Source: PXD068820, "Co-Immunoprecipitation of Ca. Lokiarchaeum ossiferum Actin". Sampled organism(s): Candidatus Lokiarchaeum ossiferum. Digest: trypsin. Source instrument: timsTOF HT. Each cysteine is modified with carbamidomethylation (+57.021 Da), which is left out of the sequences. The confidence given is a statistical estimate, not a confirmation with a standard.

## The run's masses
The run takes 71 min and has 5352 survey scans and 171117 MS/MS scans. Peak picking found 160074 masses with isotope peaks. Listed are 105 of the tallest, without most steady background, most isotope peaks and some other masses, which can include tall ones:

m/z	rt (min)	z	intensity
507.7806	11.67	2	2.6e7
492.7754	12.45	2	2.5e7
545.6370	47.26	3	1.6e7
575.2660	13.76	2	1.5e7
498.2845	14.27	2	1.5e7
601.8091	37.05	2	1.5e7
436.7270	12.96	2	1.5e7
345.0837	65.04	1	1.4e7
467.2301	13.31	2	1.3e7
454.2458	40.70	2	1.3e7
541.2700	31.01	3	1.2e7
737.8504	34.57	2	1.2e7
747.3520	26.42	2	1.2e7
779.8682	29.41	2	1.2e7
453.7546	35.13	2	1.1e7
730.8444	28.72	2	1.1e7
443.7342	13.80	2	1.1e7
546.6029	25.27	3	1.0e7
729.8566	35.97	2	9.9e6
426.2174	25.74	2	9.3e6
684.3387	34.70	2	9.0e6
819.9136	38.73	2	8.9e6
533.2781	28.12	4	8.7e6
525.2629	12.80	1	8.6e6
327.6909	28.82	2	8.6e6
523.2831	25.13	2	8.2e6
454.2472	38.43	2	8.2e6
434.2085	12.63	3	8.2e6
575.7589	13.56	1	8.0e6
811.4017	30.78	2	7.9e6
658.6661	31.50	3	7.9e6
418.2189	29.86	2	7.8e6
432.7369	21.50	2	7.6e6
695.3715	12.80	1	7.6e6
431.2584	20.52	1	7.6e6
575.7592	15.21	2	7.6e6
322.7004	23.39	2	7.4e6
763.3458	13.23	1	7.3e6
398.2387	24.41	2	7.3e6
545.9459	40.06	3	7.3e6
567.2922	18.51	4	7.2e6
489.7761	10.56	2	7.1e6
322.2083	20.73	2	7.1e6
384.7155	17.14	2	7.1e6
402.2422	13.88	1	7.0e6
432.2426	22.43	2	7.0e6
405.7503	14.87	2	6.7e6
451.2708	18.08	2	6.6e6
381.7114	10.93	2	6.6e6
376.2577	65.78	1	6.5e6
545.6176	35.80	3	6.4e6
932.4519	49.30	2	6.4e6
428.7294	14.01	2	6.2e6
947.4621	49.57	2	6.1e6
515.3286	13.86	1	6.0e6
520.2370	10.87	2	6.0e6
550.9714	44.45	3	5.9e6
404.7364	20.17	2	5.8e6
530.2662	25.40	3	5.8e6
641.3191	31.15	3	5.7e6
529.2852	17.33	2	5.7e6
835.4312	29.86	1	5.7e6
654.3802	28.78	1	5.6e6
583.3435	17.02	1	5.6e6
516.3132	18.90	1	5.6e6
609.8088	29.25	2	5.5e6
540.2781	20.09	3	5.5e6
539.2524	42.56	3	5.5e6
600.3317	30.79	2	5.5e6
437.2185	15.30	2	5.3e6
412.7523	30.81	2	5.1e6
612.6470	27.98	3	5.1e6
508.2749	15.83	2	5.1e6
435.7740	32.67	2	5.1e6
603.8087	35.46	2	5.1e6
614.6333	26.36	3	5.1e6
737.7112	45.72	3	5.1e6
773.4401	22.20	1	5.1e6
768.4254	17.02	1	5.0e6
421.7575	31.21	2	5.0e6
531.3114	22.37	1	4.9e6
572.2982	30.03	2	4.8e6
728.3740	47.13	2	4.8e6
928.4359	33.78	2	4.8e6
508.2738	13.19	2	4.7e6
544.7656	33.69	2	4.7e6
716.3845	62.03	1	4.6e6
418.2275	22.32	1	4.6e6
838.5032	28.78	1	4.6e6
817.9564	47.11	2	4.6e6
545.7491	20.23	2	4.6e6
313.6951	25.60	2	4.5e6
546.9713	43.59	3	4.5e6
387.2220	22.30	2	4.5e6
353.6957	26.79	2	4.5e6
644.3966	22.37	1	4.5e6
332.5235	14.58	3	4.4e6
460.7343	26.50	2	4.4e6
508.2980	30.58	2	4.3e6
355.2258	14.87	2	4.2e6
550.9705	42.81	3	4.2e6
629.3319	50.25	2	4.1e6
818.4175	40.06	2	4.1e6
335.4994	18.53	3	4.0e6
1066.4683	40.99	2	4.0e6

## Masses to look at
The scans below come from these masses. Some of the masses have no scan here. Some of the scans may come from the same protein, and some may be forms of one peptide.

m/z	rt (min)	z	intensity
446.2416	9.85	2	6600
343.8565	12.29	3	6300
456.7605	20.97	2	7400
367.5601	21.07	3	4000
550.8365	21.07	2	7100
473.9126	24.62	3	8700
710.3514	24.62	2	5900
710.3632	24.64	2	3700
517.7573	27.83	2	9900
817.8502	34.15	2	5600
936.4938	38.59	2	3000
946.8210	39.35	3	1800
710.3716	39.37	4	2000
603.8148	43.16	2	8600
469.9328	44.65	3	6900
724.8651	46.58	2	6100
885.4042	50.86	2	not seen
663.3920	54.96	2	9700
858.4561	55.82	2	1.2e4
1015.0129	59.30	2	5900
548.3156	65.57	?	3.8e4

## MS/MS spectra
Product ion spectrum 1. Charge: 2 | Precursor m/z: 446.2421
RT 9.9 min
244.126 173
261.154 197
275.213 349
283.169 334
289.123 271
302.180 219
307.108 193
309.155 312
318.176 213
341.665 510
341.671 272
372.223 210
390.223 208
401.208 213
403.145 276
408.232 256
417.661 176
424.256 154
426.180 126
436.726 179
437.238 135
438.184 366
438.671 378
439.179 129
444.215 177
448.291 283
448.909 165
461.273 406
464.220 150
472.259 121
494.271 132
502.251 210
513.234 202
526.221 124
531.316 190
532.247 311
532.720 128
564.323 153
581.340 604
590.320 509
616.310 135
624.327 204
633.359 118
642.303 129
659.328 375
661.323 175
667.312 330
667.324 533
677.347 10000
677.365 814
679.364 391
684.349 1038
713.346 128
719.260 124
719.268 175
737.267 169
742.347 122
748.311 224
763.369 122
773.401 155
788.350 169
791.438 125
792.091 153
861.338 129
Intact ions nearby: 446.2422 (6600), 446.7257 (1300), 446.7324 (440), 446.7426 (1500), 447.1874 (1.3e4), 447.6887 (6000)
Marked peaks:
m/z 275.21: y(2)+
m/z 372.22: y(3)-H2O+
m/z 403.15: internal SEAD
m/z 437.24: precursor-H2O++
m/z 461.27: y(4)+
m/z 502.25: b(5)+
m/z 590.32: y(5)+
m/z 659.33: y(6)-H2O+
m/z 677.35: y(6)+
m/z 773.40: y(7)-NH3+
Candidate: TISEADKK
Posterior probability: 65%
Competing matches: something else, probability 35%
Protein: Uncharacterized protein (NEF87_001340, A0ABY6HNH3), if the peptide is right

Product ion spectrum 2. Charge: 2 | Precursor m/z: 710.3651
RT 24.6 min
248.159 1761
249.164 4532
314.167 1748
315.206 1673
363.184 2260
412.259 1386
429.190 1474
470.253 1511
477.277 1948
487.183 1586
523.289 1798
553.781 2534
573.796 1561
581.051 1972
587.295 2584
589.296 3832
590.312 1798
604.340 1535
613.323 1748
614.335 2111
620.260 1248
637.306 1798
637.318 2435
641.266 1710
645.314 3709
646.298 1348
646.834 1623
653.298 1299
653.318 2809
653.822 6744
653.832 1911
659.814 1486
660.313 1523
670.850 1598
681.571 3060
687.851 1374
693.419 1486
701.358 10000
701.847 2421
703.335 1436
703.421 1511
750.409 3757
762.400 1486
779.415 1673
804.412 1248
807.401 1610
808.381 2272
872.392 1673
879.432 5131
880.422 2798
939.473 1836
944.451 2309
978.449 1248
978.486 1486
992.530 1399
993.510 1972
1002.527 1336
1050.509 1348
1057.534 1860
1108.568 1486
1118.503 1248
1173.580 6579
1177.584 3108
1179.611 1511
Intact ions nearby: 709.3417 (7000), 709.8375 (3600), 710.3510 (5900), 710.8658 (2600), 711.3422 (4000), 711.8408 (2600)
Marked peaks:
m/z 248.16: y(2)+
m/z 314.17: b(3)+
m/z 363.18: y(3)+
m/z 523.29: b(5)-H2O+
m/z 553.78: y(9)++
m/z 589.30: y(10)++
m/z 613.32: y(5)+
m/z 637.31: b(11)++
m/z 645.31: y(11)-NH3++
m/z 653.32: b(6)-NH3+
m/z 653.82: y(11)++
m/z 701.36: precursor-H2O++
m/z 701.85: precursor-NH3++
m/z 807.40: b(7)+
m/z 879.43: y(7)+
m/z 944.45: b(8)+
m/z 1057.53: b(9)+
m/z 1177.58: y(10)+
Candidate: LEANIEHHLDTK
Posterior probability: 99%
Protein: Uncharacterized protein (NEF87_001340, A0ABY6HNH3)

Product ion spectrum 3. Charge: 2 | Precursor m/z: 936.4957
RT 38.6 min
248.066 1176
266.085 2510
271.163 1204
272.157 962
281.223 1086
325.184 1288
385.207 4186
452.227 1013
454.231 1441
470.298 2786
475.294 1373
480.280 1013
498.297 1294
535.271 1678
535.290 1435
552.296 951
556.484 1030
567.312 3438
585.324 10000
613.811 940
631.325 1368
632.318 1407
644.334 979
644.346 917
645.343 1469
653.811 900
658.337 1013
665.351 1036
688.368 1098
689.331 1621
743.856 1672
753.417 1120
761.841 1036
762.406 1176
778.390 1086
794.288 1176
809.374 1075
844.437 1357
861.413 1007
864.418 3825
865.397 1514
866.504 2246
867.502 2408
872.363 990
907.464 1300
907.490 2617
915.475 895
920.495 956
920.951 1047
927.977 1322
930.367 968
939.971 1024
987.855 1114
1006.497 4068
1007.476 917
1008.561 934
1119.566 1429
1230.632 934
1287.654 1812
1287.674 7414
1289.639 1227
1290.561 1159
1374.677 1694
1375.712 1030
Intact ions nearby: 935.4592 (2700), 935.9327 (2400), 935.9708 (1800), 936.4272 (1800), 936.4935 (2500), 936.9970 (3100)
Marked peaks:
m/z 385.21: b(4)+
m/z 470.30: a(5)+
m/z 480.28: b(5)-H2O+
m/z 498.30: b(5)+
m/z 535.29: y(5)+
m/z 567.31: b(6)-H2O+
m/z 585.32: b(6)+
m/z 644.33: y(13)++
m/z 645.34: y(6)-H2O+
m/z 753.42: b(8)+
m/z 844.44: y(17)++
m/z 864.42: y(8)+
m/z 866.50: b(9)+
m/z 867.50: b(9)+ M+1
m/z 927.98: precursor-NH3++
m/z 1006.50: y(10)+
m/z 1008.56: b(11)+
m/z 1119.57: y(11)+
m/z 1287.67: y(13)+
m/z 1374.68: y(14)+
Candidate: IAAELSPALAASNQTATSR
Posterior probability: 90%
Protein: Uncharacterized protein (NEF87_001340, A0ABY6HNH3)

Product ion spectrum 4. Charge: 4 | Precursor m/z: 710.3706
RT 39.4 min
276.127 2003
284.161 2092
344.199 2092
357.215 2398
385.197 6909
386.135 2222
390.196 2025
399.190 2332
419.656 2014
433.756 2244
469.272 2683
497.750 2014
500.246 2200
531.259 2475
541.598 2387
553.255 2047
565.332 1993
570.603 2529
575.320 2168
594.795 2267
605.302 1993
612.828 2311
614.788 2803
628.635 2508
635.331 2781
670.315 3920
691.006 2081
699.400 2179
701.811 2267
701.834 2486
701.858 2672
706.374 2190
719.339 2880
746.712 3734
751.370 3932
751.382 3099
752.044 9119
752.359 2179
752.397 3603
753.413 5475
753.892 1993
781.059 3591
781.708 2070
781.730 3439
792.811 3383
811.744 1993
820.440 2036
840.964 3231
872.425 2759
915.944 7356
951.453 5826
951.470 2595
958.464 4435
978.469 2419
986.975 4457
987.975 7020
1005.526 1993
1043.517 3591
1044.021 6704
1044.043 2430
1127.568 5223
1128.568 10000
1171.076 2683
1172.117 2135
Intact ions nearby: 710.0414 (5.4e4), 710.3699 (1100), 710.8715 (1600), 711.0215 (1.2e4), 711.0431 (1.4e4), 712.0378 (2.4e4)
Marked peaks:
m/z 357.22: y(4)-NH3+
m/z 751.37: y(14)++
m/z 752.04: y(22)+++
m/z 753.41: b(8)+
m/z 781.06: y(23)+++
m/z 872.43: y(16)++
m/z 915.94: y(17)++
m/z 951.45: y(18)++
m/z 978.47: y(19)-NH3++
m/z 986.98: y(19)++
m/z 1043.52: y(20)++
m/z 1044.02: y(20)++ M+1
m/z 1127.57: y(22)++
m/z 1171.08: y(23)++
Candidate: IAAELSPALAASNQTATSREDHVMAVGK
Posterior probability: 90%
Protein: Uncharacterized protein (NEF87_001340, A0ABY6HNH3)

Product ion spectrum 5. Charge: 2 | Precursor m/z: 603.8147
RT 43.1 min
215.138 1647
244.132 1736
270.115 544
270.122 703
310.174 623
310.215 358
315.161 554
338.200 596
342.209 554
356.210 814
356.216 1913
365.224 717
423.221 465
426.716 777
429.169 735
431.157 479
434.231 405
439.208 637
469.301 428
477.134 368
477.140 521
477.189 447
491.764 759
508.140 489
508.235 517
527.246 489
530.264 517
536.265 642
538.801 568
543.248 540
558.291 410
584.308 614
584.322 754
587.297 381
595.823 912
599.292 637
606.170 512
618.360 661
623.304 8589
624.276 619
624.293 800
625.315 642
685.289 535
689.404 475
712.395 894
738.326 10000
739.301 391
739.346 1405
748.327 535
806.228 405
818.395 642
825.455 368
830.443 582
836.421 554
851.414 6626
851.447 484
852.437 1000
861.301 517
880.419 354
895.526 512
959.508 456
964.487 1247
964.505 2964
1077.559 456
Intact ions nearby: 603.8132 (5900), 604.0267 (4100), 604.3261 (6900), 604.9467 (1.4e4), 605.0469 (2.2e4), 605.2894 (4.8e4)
Marked peaks:
m/z 215.14: a(2)+
m/z 310.17: y(2)+
m/z 356.22: b(3)+
m/z 469.30: b(4)+
m/z 508.24: y(4)-H2O+
m/z 584.32: b(5)+
m/z 623.30: y(5)+
m/z 738.33: y(6)+
m/z 851.41: y(7)+
m/z 964.51: y(8)+
Candidate: ELILDPSEYK
Posterior probability: 99%
Protein: threonine--tRNA ligase (NEF87_001418, A0ABY6HNP2)

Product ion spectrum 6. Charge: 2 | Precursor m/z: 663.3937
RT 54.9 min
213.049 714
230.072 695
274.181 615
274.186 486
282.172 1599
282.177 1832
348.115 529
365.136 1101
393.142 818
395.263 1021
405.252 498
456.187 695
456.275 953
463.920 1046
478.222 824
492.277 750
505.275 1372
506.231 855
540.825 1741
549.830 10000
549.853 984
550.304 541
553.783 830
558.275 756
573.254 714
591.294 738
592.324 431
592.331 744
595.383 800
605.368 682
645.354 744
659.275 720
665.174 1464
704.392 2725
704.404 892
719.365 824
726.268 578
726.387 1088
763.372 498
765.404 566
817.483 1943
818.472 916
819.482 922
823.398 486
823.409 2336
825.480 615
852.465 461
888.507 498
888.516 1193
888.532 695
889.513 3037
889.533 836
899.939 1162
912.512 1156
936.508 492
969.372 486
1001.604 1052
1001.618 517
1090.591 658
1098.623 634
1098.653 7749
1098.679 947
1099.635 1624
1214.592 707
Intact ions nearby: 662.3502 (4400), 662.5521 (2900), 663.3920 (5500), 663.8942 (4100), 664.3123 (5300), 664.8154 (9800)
Marked peaks:
m/z 274.19: y(2)+
m/z 395.26: internal IPLA
m/z 492.28: b(5)-NH3+
m/z 540.83: y(10)-H2O++
m/z 549.83: y(10)++
m/z 595.38: internal PLALLS
m/z 605.37: b(6)-NH3+
m/z 704.39: y(6)+
m/z 817.48: y(7)+
m/z 888.52: y(8)+
m/z 1001.60: y(9)+
m/z 1098.65: y(10)+
Candidate: NIPLALLSTEVR
Posterior probability: 99%
Protein: threonine--tRNA ligase (NEF87_001418, A0ABY6HNP2)

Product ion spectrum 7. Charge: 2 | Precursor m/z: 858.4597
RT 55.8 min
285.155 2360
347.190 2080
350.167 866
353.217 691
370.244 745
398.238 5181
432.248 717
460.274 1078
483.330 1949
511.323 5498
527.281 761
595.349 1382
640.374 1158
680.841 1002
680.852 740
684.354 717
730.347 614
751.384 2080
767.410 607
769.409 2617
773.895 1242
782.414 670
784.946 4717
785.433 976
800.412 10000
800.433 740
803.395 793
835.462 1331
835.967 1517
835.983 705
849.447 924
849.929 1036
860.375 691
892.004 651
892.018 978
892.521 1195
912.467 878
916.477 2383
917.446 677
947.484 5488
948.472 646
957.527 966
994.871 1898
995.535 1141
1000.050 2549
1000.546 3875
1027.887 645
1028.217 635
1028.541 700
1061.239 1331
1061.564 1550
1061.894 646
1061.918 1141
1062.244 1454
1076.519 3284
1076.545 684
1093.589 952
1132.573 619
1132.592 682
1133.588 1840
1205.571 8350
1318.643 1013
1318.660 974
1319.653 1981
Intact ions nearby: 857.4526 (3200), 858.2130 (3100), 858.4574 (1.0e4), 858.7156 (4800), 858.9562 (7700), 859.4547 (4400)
Marked peaks:
m/z 285.16: b(3)+
m/z 347.19: y(3)+
m/z 370.24: a(4)+
m/z 398.24: b(4)+
m/z 460.27: y(4)+
m/z 483.33: a(5)+
m/z 511.32: b(5)+
m/z 640.37: b(6)+
m/z 751.38: b(7)-H2O+
m/z 769.41: b(7)+
m/z 782.41: y(7)-H2O+
m/z 800.41: y(7)+
m/z 849.45: precursor-H2O++
m/z 849.93: precursor-NH3++
m/z 916.48: b(8)+
m/z 947.48: y(8)+
m/z 995.54: b(9)-H2O+
m/z 1076.52: y(9)+
m/z 1205.57: y(10)+
m/z 1318.66: y(11)+
Candidate: GINLIEEFPQDIAEK
Posterior probability: 90%
Protein: threonine--tRNA ligase (NEF87_001418, A0ABY6HNP2)

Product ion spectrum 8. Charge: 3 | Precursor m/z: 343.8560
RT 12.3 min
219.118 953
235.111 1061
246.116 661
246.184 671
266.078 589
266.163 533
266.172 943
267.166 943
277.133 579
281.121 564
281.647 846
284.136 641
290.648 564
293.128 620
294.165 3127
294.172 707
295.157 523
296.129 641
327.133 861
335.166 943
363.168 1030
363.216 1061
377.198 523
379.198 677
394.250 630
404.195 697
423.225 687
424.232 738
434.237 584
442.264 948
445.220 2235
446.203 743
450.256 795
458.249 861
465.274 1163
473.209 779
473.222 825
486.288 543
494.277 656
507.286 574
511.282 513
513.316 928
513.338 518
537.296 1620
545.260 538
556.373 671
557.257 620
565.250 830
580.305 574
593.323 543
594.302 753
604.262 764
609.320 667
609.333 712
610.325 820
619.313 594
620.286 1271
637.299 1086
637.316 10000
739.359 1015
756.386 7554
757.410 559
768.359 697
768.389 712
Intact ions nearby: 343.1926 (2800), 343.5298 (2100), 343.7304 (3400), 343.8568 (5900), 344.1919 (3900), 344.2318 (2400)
Marked peaks:
m/z 246.18: y(2)+
m/z 266.17: a(2)+
m/z 281.65: b(5)-H2O++
m/z 290.65: b(5)++
m/z 294.17: b(2)+
m/z 537.30: y(5)+
m/z 580.31: b(5)+
m/z 609.32: a(6)+
m/z 619.31: b(6)-H2O+
m/z 620.29: b(6)-NH3+
m/z 637.32: b(6)+
Candidate: RHQASGFVK
Posterior probability: 95%
Protein: Uncharacterized protein (NEF87_001340, A0ABY6HNH3)

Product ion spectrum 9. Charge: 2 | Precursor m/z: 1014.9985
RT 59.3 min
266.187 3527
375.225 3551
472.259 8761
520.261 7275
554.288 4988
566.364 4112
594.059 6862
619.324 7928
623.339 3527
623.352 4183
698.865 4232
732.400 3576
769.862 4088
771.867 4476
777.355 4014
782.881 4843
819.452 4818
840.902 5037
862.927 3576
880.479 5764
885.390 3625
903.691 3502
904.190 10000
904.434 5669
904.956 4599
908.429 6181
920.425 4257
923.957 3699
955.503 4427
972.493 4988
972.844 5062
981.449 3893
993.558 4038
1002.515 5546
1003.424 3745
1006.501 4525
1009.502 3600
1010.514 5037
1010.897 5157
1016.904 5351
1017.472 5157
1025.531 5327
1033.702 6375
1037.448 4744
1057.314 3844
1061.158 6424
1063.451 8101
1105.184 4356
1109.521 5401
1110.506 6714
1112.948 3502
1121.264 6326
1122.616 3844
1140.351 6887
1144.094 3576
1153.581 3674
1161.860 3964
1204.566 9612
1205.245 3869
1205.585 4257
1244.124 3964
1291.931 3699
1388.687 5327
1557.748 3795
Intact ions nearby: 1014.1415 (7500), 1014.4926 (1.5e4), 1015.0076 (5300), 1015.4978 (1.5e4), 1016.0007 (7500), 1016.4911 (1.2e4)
Marked peaks: none made
Candidate: none found

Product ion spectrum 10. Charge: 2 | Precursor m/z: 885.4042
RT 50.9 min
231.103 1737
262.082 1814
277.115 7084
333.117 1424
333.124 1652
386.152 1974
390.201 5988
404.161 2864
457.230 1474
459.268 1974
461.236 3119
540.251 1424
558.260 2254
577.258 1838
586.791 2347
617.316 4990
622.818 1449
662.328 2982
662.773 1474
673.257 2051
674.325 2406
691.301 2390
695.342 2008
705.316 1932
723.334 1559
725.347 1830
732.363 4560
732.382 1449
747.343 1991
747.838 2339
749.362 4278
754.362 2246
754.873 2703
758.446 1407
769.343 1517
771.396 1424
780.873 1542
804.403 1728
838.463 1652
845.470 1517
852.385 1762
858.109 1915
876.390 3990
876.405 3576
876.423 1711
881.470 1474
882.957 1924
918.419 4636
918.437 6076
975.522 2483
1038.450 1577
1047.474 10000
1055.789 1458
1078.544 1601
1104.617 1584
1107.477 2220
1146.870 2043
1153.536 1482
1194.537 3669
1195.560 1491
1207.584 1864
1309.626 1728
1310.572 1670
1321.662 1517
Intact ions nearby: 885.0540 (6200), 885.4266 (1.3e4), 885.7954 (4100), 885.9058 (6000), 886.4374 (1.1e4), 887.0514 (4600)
Marked peaks:
m/z 277.12: b(2)+
m/z 390.20: b(3)+
m/z 459.27: y(4)+
m/z 461.24: b(4)+
m/z 558.26: b(5)-H2O+
m/z 695.34: a(6)+
m/z 705.32: b(6)-H2O+
m/z 723.33: b(6)+
m/z 732.36: y(7)+
m/z 747.34: y(14)++
m/z 852.39: b(7)+
m/z 876.39: precursor-H2O++
m/z 918.42: y(9)+
m/z 1038.45: b(9)+
m/z 1047.47: y(10)+
m/z 1107.48: b(10)-H2O+
m/z 1194.54: y(11)+
Candidate: FELADFEDASDAGNLR
Posterior probability: 99%
Protein: threonine--tRNA ligase (NEF87_001418, A0ABY6HNP2)

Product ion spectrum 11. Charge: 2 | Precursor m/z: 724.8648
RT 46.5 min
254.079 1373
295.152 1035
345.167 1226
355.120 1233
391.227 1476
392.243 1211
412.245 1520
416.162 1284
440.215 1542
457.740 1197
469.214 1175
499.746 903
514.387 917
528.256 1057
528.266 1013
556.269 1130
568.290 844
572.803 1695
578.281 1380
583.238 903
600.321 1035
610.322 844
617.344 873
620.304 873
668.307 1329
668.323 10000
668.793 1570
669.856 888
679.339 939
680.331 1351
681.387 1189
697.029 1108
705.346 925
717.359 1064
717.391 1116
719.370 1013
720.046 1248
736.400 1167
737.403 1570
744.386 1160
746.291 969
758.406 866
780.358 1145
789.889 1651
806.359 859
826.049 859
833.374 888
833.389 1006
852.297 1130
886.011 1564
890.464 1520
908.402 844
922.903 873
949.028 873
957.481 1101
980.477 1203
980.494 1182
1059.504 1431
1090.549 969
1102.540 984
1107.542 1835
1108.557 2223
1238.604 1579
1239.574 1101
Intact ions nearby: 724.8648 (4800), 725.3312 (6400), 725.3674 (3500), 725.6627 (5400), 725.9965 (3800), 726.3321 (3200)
Marked peaks:
m/z 391.23: y(3)+
m/z 528.26: b(5)+
m/z 668.32: y(12)++
m/z 717.39: y(6)+
m/z 833.39: b(8)+
m/z 1107.54: y(10)+
m/z 1238.60: y(11)+
Candidate: IPMGEGFTPQPFK
Posterior probability: 99%
Protein: Uncharacterized protein (NEF87_001340, A0ABY6HNH3)

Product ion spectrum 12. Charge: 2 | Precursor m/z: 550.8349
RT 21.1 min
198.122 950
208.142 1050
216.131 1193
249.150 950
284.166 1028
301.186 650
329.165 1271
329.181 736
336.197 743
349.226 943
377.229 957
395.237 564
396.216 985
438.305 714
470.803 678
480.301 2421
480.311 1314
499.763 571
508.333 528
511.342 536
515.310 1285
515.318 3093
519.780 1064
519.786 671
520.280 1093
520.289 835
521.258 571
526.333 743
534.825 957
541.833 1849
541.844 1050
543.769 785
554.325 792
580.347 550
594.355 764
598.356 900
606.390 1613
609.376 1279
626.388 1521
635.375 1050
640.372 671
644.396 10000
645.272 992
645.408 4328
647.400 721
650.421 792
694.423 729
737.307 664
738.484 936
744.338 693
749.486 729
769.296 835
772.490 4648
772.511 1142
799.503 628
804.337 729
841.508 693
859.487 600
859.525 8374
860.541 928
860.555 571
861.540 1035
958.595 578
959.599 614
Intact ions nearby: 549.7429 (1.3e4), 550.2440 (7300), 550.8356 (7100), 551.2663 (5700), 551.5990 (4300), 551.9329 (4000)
Marked peaks:
m/z 301.19: a(4)+
m/z 329.18: b(4)+
m/z 438.31: internal KPVI
m/z 515.32: y(10)++
m/z 526.33: a(6)+
m/z 541.83: precursor-H2O++
m/z 554.33: b(6)+
m/z 626.39: y(6)-H2O+
m/z 644.40: y(6)+
m/z 772.49: y(7)+
m/z 841.51: y(8)-H2O+
m/z 859.53: y(8)+
m/z 958.60: y(9)+
m/z 959.60: y(9)+ M+1
Candidate: AAVSKPVISTK
Posterior probability: 99%
Protein: Uncharacterized protein (NEF87_001340, A0ABY6HNH3)

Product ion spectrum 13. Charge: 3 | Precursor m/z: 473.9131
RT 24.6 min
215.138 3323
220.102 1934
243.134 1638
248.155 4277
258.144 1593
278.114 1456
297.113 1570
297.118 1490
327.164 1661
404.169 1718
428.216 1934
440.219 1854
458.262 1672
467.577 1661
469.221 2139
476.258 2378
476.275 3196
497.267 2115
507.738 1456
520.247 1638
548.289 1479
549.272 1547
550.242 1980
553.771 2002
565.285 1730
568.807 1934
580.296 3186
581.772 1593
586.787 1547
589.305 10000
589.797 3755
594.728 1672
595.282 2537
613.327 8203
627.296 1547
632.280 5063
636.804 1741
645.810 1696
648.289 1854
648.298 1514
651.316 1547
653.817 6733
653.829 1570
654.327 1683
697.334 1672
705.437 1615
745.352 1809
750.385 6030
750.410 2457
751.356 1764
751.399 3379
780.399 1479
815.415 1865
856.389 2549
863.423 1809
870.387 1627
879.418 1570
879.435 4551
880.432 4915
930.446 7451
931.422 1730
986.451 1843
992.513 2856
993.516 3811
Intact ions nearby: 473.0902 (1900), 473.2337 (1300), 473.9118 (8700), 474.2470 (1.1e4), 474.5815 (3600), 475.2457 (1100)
The same neutral mass as scan 2, at another charge and at about the same time. Shared peaks include scan 2's y(5)+, y(7)+, y(10)++ and y(11)++.
Marked peaks:
m/z 215.14: a(2)+
m/z 243.13: b(2)+
m/z 404.17: internal EHH
m/z 428.22: b(4)+
m/z 440.22: y(7)++
m/z 458.26: y(4)-H2O+
m/z 476.28: y(4)+
m/z 580.30: y(10)-H2O++
m/z 586.79: b(10)++
m/z 589.31: y(10)++
m/z 613.33: y(5)+
m/z 653.82: y(11)++
m/z 750.39: y(6)+
m/z 879.44: y(7)+
m/z 880.43: y(7)+ M+1
m/z 992.51: y(8)+
Candidate: LEANIEHHLDTK
Posterior probability: 99%
Protein: Uncharacterized protein (NEF87_001340, A0ABY6HNH3)

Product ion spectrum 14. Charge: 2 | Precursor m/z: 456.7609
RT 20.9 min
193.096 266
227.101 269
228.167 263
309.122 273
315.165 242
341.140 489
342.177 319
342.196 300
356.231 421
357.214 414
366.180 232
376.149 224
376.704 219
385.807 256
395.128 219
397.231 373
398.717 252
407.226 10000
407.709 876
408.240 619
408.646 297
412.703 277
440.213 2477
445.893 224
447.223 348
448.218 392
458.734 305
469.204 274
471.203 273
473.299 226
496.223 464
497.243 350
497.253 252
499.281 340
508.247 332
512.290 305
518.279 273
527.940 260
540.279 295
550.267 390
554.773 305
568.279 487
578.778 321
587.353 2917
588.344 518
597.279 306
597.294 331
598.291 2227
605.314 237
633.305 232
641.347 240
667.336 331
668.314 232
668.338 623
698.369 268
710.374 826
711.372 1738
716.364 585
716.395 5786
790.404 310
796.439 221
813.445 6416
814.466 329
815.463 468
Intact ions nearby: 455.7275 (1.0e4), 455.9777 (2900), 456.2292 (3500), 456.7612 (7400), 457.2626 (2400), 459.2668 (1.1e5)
Marked peaks:
m/z 227.10: internal PE
m/z 342.18: internal NVQ
m/z 356.23: y(3)-H2O+
m/z 357.21: y(3)-NH3+
m/z 398.72: y(7)-NH3++
m/z 407.23: y(7)++
m/z 440.21: b(4)+
m/z 473.30: y(4)+
m/z 587.35: y(5)+
m/z 667.34: b(6)+
m/z 698.37: y(6)-H2O+
m/z 716.40: y(6)+
m/z 813.45: y(7)+
Candidate: VPENVQVK
Posterior probability: 99%
Protein: Uncharacterized protein (NEF87_001340, A0ABY6HNH3)

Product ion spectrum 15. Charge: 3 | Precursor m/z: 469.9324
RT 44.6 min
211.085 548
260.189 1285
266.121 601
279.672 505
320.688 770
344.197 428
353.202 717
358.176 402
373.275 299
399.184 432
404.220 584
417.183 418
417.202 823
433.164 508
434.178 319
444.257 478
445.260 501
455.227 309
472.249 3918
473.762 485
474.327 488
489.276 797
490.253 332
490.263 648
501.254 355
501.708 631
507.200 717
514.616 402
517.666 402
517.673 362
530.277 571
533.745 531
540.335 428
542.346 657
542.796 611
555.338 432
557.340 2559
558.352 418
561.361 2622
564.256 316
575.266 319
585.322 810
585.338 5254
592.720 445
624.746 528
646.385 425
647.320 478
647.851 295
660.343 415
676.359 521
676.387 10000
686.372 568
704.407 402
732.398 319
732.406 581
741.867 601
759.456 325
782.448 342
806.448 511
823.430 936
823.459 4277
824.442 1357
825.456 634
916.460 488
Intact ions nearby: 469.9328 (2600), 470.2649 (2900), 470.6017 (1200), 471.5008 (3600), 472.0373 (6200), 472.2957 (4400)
Marked peaks:
m/z 373.28: y(3)+
m/z 444.26: a(4)+
m/z 455.23: b(4)-NH3+
m/z 472.25: b(4)+
m/z 474.33: y(4)+
m/z 557.34: a(5)+
m/z 561.36: y(5)+
m/z 585.34: b(5)+
m/z 647.85: y(11)++
m/z 676.39: y(6)+
m/z 704.41: a(6)+
m/z 732.41: b(6)+
m/z 823.46: y(7)+
m/z 916.46: b(8)-H2O+
Candidate: IRDSIFDSTIIK
Posterior probability: 99%
Protein: Uncharacterized protein (NEF87_001340, A0ABY6HNH3)

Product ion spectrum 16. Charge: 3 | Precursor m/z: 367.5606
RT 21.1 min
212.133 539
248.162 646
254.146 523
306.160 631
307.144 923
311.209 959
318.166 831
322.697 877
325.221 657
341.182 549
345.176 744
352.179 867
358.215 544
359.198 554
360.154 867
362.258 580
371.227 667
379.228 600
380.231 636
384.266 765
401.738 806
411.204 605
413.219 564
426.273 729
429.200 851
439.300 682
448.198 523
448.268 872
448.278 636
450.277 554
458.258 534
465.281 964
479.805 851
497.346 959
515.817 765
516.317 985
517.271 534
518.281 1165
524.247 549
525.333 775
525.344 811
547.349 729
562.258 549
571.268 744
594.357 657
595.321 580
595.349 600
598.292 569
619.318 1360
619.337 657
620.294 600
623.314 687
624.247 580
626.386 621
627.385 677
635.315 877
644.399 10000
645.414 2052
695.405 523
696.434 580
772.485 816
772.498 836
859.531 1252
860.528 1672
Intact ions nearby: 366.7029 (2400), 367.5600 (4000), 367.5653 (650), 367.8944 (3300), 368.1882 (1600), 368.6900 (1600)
The same neutral mass as scan 12, at another charge and at about the same time. The peaks in common include that scan's y(6)+, y(7)+ and y(8)+.
Marked peaks:
m/z 248.16: y(2)+
m/z 318.17: y(3)-NH3+
m/z 448.28: y(4)+
m/z 479.81: y(9)++
m/z 547.35: y(5)+
m/z 626.39: y(6)-H2O+
m/z 644.40: y(6)+
m/z 772.50: y(7)+
m/z 859.53: y(8)+
Candidate: AAVSKPVISTK
Posterior probability: 99%
Protein: Uncharacterized protein (NEF87_001340, A0ABY6HNH3)

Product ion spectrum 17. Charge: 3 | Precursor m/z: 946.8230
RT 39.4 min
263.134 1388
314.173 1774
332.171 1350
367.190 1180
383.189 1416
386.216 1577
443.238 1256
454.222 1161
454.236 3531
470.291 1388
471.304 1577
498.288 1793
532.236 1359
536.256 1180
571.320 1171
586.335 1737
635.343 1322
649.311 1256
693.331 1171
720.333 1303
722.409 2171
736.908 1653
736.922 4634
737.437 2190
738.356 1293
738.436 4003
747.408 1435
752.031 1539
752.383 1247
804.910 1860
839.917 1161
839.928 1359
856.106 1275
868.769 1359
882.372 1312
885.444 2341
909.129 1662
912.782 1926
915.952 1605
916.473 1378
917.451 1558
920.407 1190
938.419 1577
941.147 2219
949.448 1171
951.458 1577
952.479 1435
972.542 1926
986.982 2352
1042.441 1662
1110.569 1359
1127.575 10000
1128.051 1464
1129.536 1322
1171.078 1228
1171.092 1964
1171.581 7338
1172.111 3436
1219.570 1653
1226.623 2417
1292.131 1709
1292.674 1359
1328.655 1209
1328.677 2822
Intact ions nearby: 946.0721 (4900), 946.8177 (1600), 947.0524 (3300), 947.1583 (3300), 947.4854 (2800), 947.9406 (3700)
The same neutral mass as scan 4, in a different charge state and at about the same time. Recurring here: that scan's y(17)++, y(18)++, y(19)++, y(22)++ and y(23)++.
Marked peaks:
m/z 498.29: b(5)+
m/z 885.44: y(26)+++
m/z 915.95: y(17)++
m/z 941.15: precursor-NH3+++
m/z 951.46: y(18)++
m/z 986.98: y(19)++
m/z 1127.58: y(22)++
m/z 1171.08: y(23)++
m/z 1292.13: y(25)++
Candidate: IAAELSPALAASNQTATSREDHVMAVGK
Posterior probability: 60%
Competing matches: something else, probability 40%
Protein: Uncharacterized protein (NEF87_001340, A0ABY6HNH3), if the peptide is right

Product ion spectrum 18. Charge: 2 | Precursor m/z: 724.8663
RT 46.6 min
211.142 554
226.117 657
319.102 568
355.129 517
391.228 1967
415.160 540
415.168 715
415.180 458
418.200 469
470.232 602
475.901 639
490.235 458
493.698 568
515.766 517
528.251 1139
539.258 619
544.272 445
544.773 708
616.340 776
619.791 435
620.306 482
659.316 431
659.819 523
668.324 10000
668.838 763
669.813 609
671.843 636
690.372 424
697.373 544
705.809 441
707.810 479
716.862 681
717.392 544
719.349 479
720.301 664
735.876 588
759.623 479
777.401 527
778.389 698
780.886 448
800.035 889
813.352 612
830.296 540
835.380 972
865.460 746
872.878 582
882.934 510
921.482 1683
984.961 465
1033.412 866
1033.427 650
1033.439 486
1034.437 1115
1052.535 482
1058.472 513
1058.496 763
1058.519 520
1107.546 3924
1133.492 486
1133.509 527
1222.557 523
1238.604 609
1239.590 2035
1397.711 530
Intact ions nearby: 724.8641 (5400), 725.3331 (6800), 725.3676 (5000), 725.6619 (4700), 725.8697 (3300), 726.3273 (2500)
The same precursor as scan 11 and at about the same time. Shared peaks include that scan's b(5)+, y(3)+, y(6)+, y(10)+, y(11)+ and y(12)++.
Marked peaks:
m/z 211.14: b(2)+
m/z 226.12: internal PQ
m/z 391.23: y(3)+
m/z 528.25: b(5)+
m/z 616.34: y(5)+
m/z 619.79: y(11)++
m/z 659.32: y(12)-H2O++
m/z 659.82: y(12)-NH3++
m/z 668.32: y(12)++
m/z 717.39: y(6)+
m/z 921.48: y(8)+
m/z 1058.50: b(10)+
m/z 1107.55: y(10)+
m/z 1238.60: y(11)+
Candidate: IPMGEGFTPQPFK
Posterior probability: 99%
Protein: Uncharacterized protein (NEF87_001340, A0ABY6HNH3)

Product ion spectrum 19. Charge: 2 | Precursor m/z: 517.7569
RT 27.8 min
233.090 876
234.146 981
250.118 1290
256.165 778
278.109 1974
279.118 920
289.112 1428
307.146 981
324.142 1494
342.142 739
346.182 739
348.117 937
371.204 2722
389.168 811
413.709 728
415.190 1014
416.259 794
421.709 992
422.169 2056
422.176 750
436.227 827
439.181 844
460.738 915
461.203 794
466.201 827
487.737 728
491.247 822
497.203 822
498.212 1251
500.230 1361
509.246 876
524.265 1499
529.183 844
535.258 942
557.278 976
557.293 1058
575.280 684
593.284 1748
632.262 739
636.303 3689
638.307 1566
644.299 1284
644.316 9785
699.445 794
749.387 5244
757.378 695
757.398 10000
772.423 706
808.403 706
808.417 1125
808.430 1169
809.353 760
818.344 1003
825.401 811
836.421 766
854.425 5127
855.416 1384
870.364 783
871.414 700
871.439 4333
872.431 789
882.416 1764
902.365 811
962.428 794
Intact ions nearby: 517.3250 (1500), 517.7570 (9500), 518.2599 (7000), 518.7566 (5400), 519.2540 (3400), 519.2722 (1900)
Marked peaks:
m/z 234.15: y(2)+
m/z 250.12: a(2)+
m/z 278.11: b(2)+
m/z 371.20: y(3)+
m/z 436.23: y(7)++
m/z 461.20: b(4)-NH3+
m/z 498.21: internal SWHS
m/z 509.25: precursor-NH3++
m/z 524.27: internal ISWH
m/z 557.28: y(4)+
m/z 644.32: y(5)+
m/z 757.40: y(6)+
m/z 854.43: y(7)-NH3+
m/z 871.44: y(7)+
Candidate: YNISWHSK
Posterior probability: 99%
Protein: threonine--tRNA ligase (NEF87_001418, A0ABY6HNP2)

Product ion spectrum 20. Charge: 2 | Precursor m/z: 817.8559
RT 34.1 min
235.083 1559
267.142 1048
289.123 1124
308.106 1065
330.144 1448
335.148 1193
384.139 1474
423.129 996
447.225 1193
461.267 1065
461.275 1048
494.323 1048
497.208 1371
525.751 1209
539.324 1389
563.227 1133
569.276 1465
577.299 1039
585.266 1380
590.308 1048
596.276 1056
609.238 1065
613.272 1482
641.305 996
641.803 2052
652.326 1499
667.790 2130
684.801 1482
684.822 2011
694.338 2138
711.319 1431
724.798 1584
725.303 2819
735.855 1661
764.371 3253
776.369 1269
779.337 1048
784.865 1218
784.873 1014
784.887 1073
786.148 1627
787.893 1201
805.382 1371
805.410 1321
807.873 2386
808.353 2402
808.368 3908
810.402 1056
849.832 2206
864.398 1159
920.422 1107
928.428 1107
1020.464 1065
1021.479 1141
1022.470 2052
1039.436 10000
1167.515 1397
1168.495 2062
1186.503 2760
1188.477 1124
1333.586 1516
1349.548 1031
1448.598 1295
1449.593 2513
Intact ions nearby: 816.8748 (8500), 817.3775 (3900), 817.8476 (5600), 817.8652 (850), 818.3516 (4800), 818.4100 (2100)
Marked peaks:
m/z 461.28: y(4)+
m/z 590.31: y(5)+
m/z 596.28: b(5)+
m/z 724.80: y(12)++
m/z 764.37: y(7)+
m/z 1039.44: y(9)+
m/z 1168.50: y(10)-H2O+
m/z 1186.50: y(10)+
m/z 1333.59: y(11)+
m/z 1448.60: y(12)+
Candidate: SVDFFCDSSEEGKK
Posterior probability: 99%
Protein: threonine--tRNA ligase (NEF87_001418, A0ABY6HNP2)

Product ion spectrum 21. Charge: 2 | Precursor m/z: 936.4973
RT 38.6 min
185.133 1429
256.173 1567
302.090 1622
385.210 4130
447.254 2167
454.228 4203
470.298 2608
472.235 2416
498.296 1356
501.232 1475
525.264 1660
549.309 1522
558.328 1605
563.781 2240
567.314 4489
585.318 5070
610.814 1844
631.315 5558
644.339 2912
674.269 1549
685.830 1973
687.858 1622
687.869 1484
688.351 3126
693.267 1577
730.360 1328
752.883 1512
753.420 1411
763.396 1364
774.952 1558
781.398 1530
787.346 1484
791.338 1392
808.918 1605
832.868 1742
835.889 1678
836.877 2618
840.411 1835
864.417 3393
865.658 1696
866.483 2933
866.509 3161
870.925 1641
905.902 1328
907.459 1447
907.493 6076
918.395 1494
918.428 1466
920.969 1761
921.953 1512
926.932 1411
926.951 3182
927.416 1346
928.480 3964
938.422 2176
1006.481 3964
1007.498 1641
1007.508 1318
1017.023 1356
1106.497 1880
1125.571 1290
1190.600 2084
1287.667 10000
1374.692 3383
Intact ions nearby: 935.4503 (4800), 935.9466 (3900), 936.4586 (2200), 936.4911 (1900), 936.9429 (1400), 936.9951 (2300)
Same precursor as scan 3 and at about the same time. The peaks in common include that scan's b(6)+, b(8)+, b(9)+, y(8)+, y(10)+, y(13)+, y(13)++ and y(14)+.
Marked peaks:
m/z 385.21: b(4)+
m/z 470.30: a(5)+
m/z 498.30: b(5)+
m/z 567.31: b(6)-H2O+
m/z 585.32: b(6)+
m/z 644.34: y(13)++
m/z 687.86: y(14)++
m/z 753.42: b(8)+
m/z 808.92: y(16)++
m/z 864.42: y(8)+
m/z 866.51: b(9)+
m/z 918.43: y(9)-NH3+
m/z 1006.48: y(10)+
m/z 1190.60: y(12)+
m/z 1287.67: y(13)+
m/z 1374.69: y(14)+
Candidate: IAAELSPALAASNQTATSR
Posterior probability: 90%
Protein: Uncharacterized protein (NEF87_001340, A0ABY6HNH3)

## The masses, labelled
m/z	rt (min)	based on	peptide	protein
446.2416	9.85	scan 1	TISEADKK (uncertain)	Uncharacterized protein (A0ABY6HNH3), if the peptide is right
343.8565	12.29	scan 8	RHQASGFVK	Uncharacterized protein (A0ABY6HNH3)
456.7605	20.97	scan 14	VPENVQVK	Uncharacterized protein (A0ABY6HNH3)
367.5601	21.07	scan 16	AAVSKPVISTK	Uncharacterized protein (A0ABY6HNH3)
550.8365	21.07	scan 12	AAVSKPVISTK	Uncharacterized protein (A0ABY6HNH3)
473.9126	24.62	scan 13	LEANIEHHLDTK	Uncharacterized protein (A0ABY6HNH3)
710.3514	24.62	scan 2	LEANIEHHLDTK	Uncharacterized protein (A0ABY6HNH3)
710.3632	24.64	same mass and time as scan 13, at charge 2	LEANIEHHLDTK	Uncharacterized protein (A0ABY6HNH3)
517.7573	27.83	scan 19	YNISWHSK	threonine--tRNA ligase (A0ABY6HNP2)
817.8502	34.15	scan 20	SVDFFCDSSEEGKK	threonine--tRNA ligase (A0ABY6HNP2)
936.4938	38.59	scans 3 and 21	IAAELSPALAASNQTATSR	Uncharacterized protein (A0ABY6HNH3)
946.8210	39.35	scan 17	IAAELSPALAASNQTATSREDHVMAVGK (uncertain)	Uncharacterized protein (A0ABY6HNH3), if the peptide is right
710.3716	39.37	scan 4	IAAELSPALAASNQTATSREDHVMAVGK	Uncharacterized protein (A0ABY6HNH3)
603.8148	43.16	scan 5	ELILDPSEYK	threonine--tRNA ligase (A0ABY6HNP2)
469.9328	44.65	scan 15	IRDSIFDSTIIK	Uncharacterized protein (A0ABY6HNH3)
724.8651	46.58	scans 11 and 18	IPMGEGFTPQPFK	Uncharacterized protein (A0ABY6HNH3)
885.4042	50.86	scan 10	FELADFEDASDAGNLR	threonine--tRNA ligase (A0ABY6HNP2)
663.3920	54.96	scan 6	NIPLALLSTEVR	threonine--tRNA ligase (A0ABY6HNP2)
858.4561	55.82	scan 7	GINLIEEFPQDIAEK	threonine--tRNA ligase (A0ABY6HNP2)
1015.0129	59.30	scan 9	not assigned	-
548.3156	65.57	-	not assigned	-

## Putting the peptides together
- Scans 2, 3, 4, 8, 11, 12, 13, 14, 15, 16, 18 and 21: 8 peptides of Uncharacterized protein (NEF87_001340, A0ABY6HNH3). These scans cover residues 119-135, 147-174, 180-192, 198-208, 213-224 and 247-258 of its 290 residues. Scans 1 and 17 may belong here too.
- Scans 5, 6, 7, 10, 19 and 20: 6 peptides of threonine--tRNA ligase (NEF87_001418, A0ABY6HNP2). These scans cover residues 62-76, 106-115, 181-192, 205-218, 258-273 and 508-515 of its 686 residues.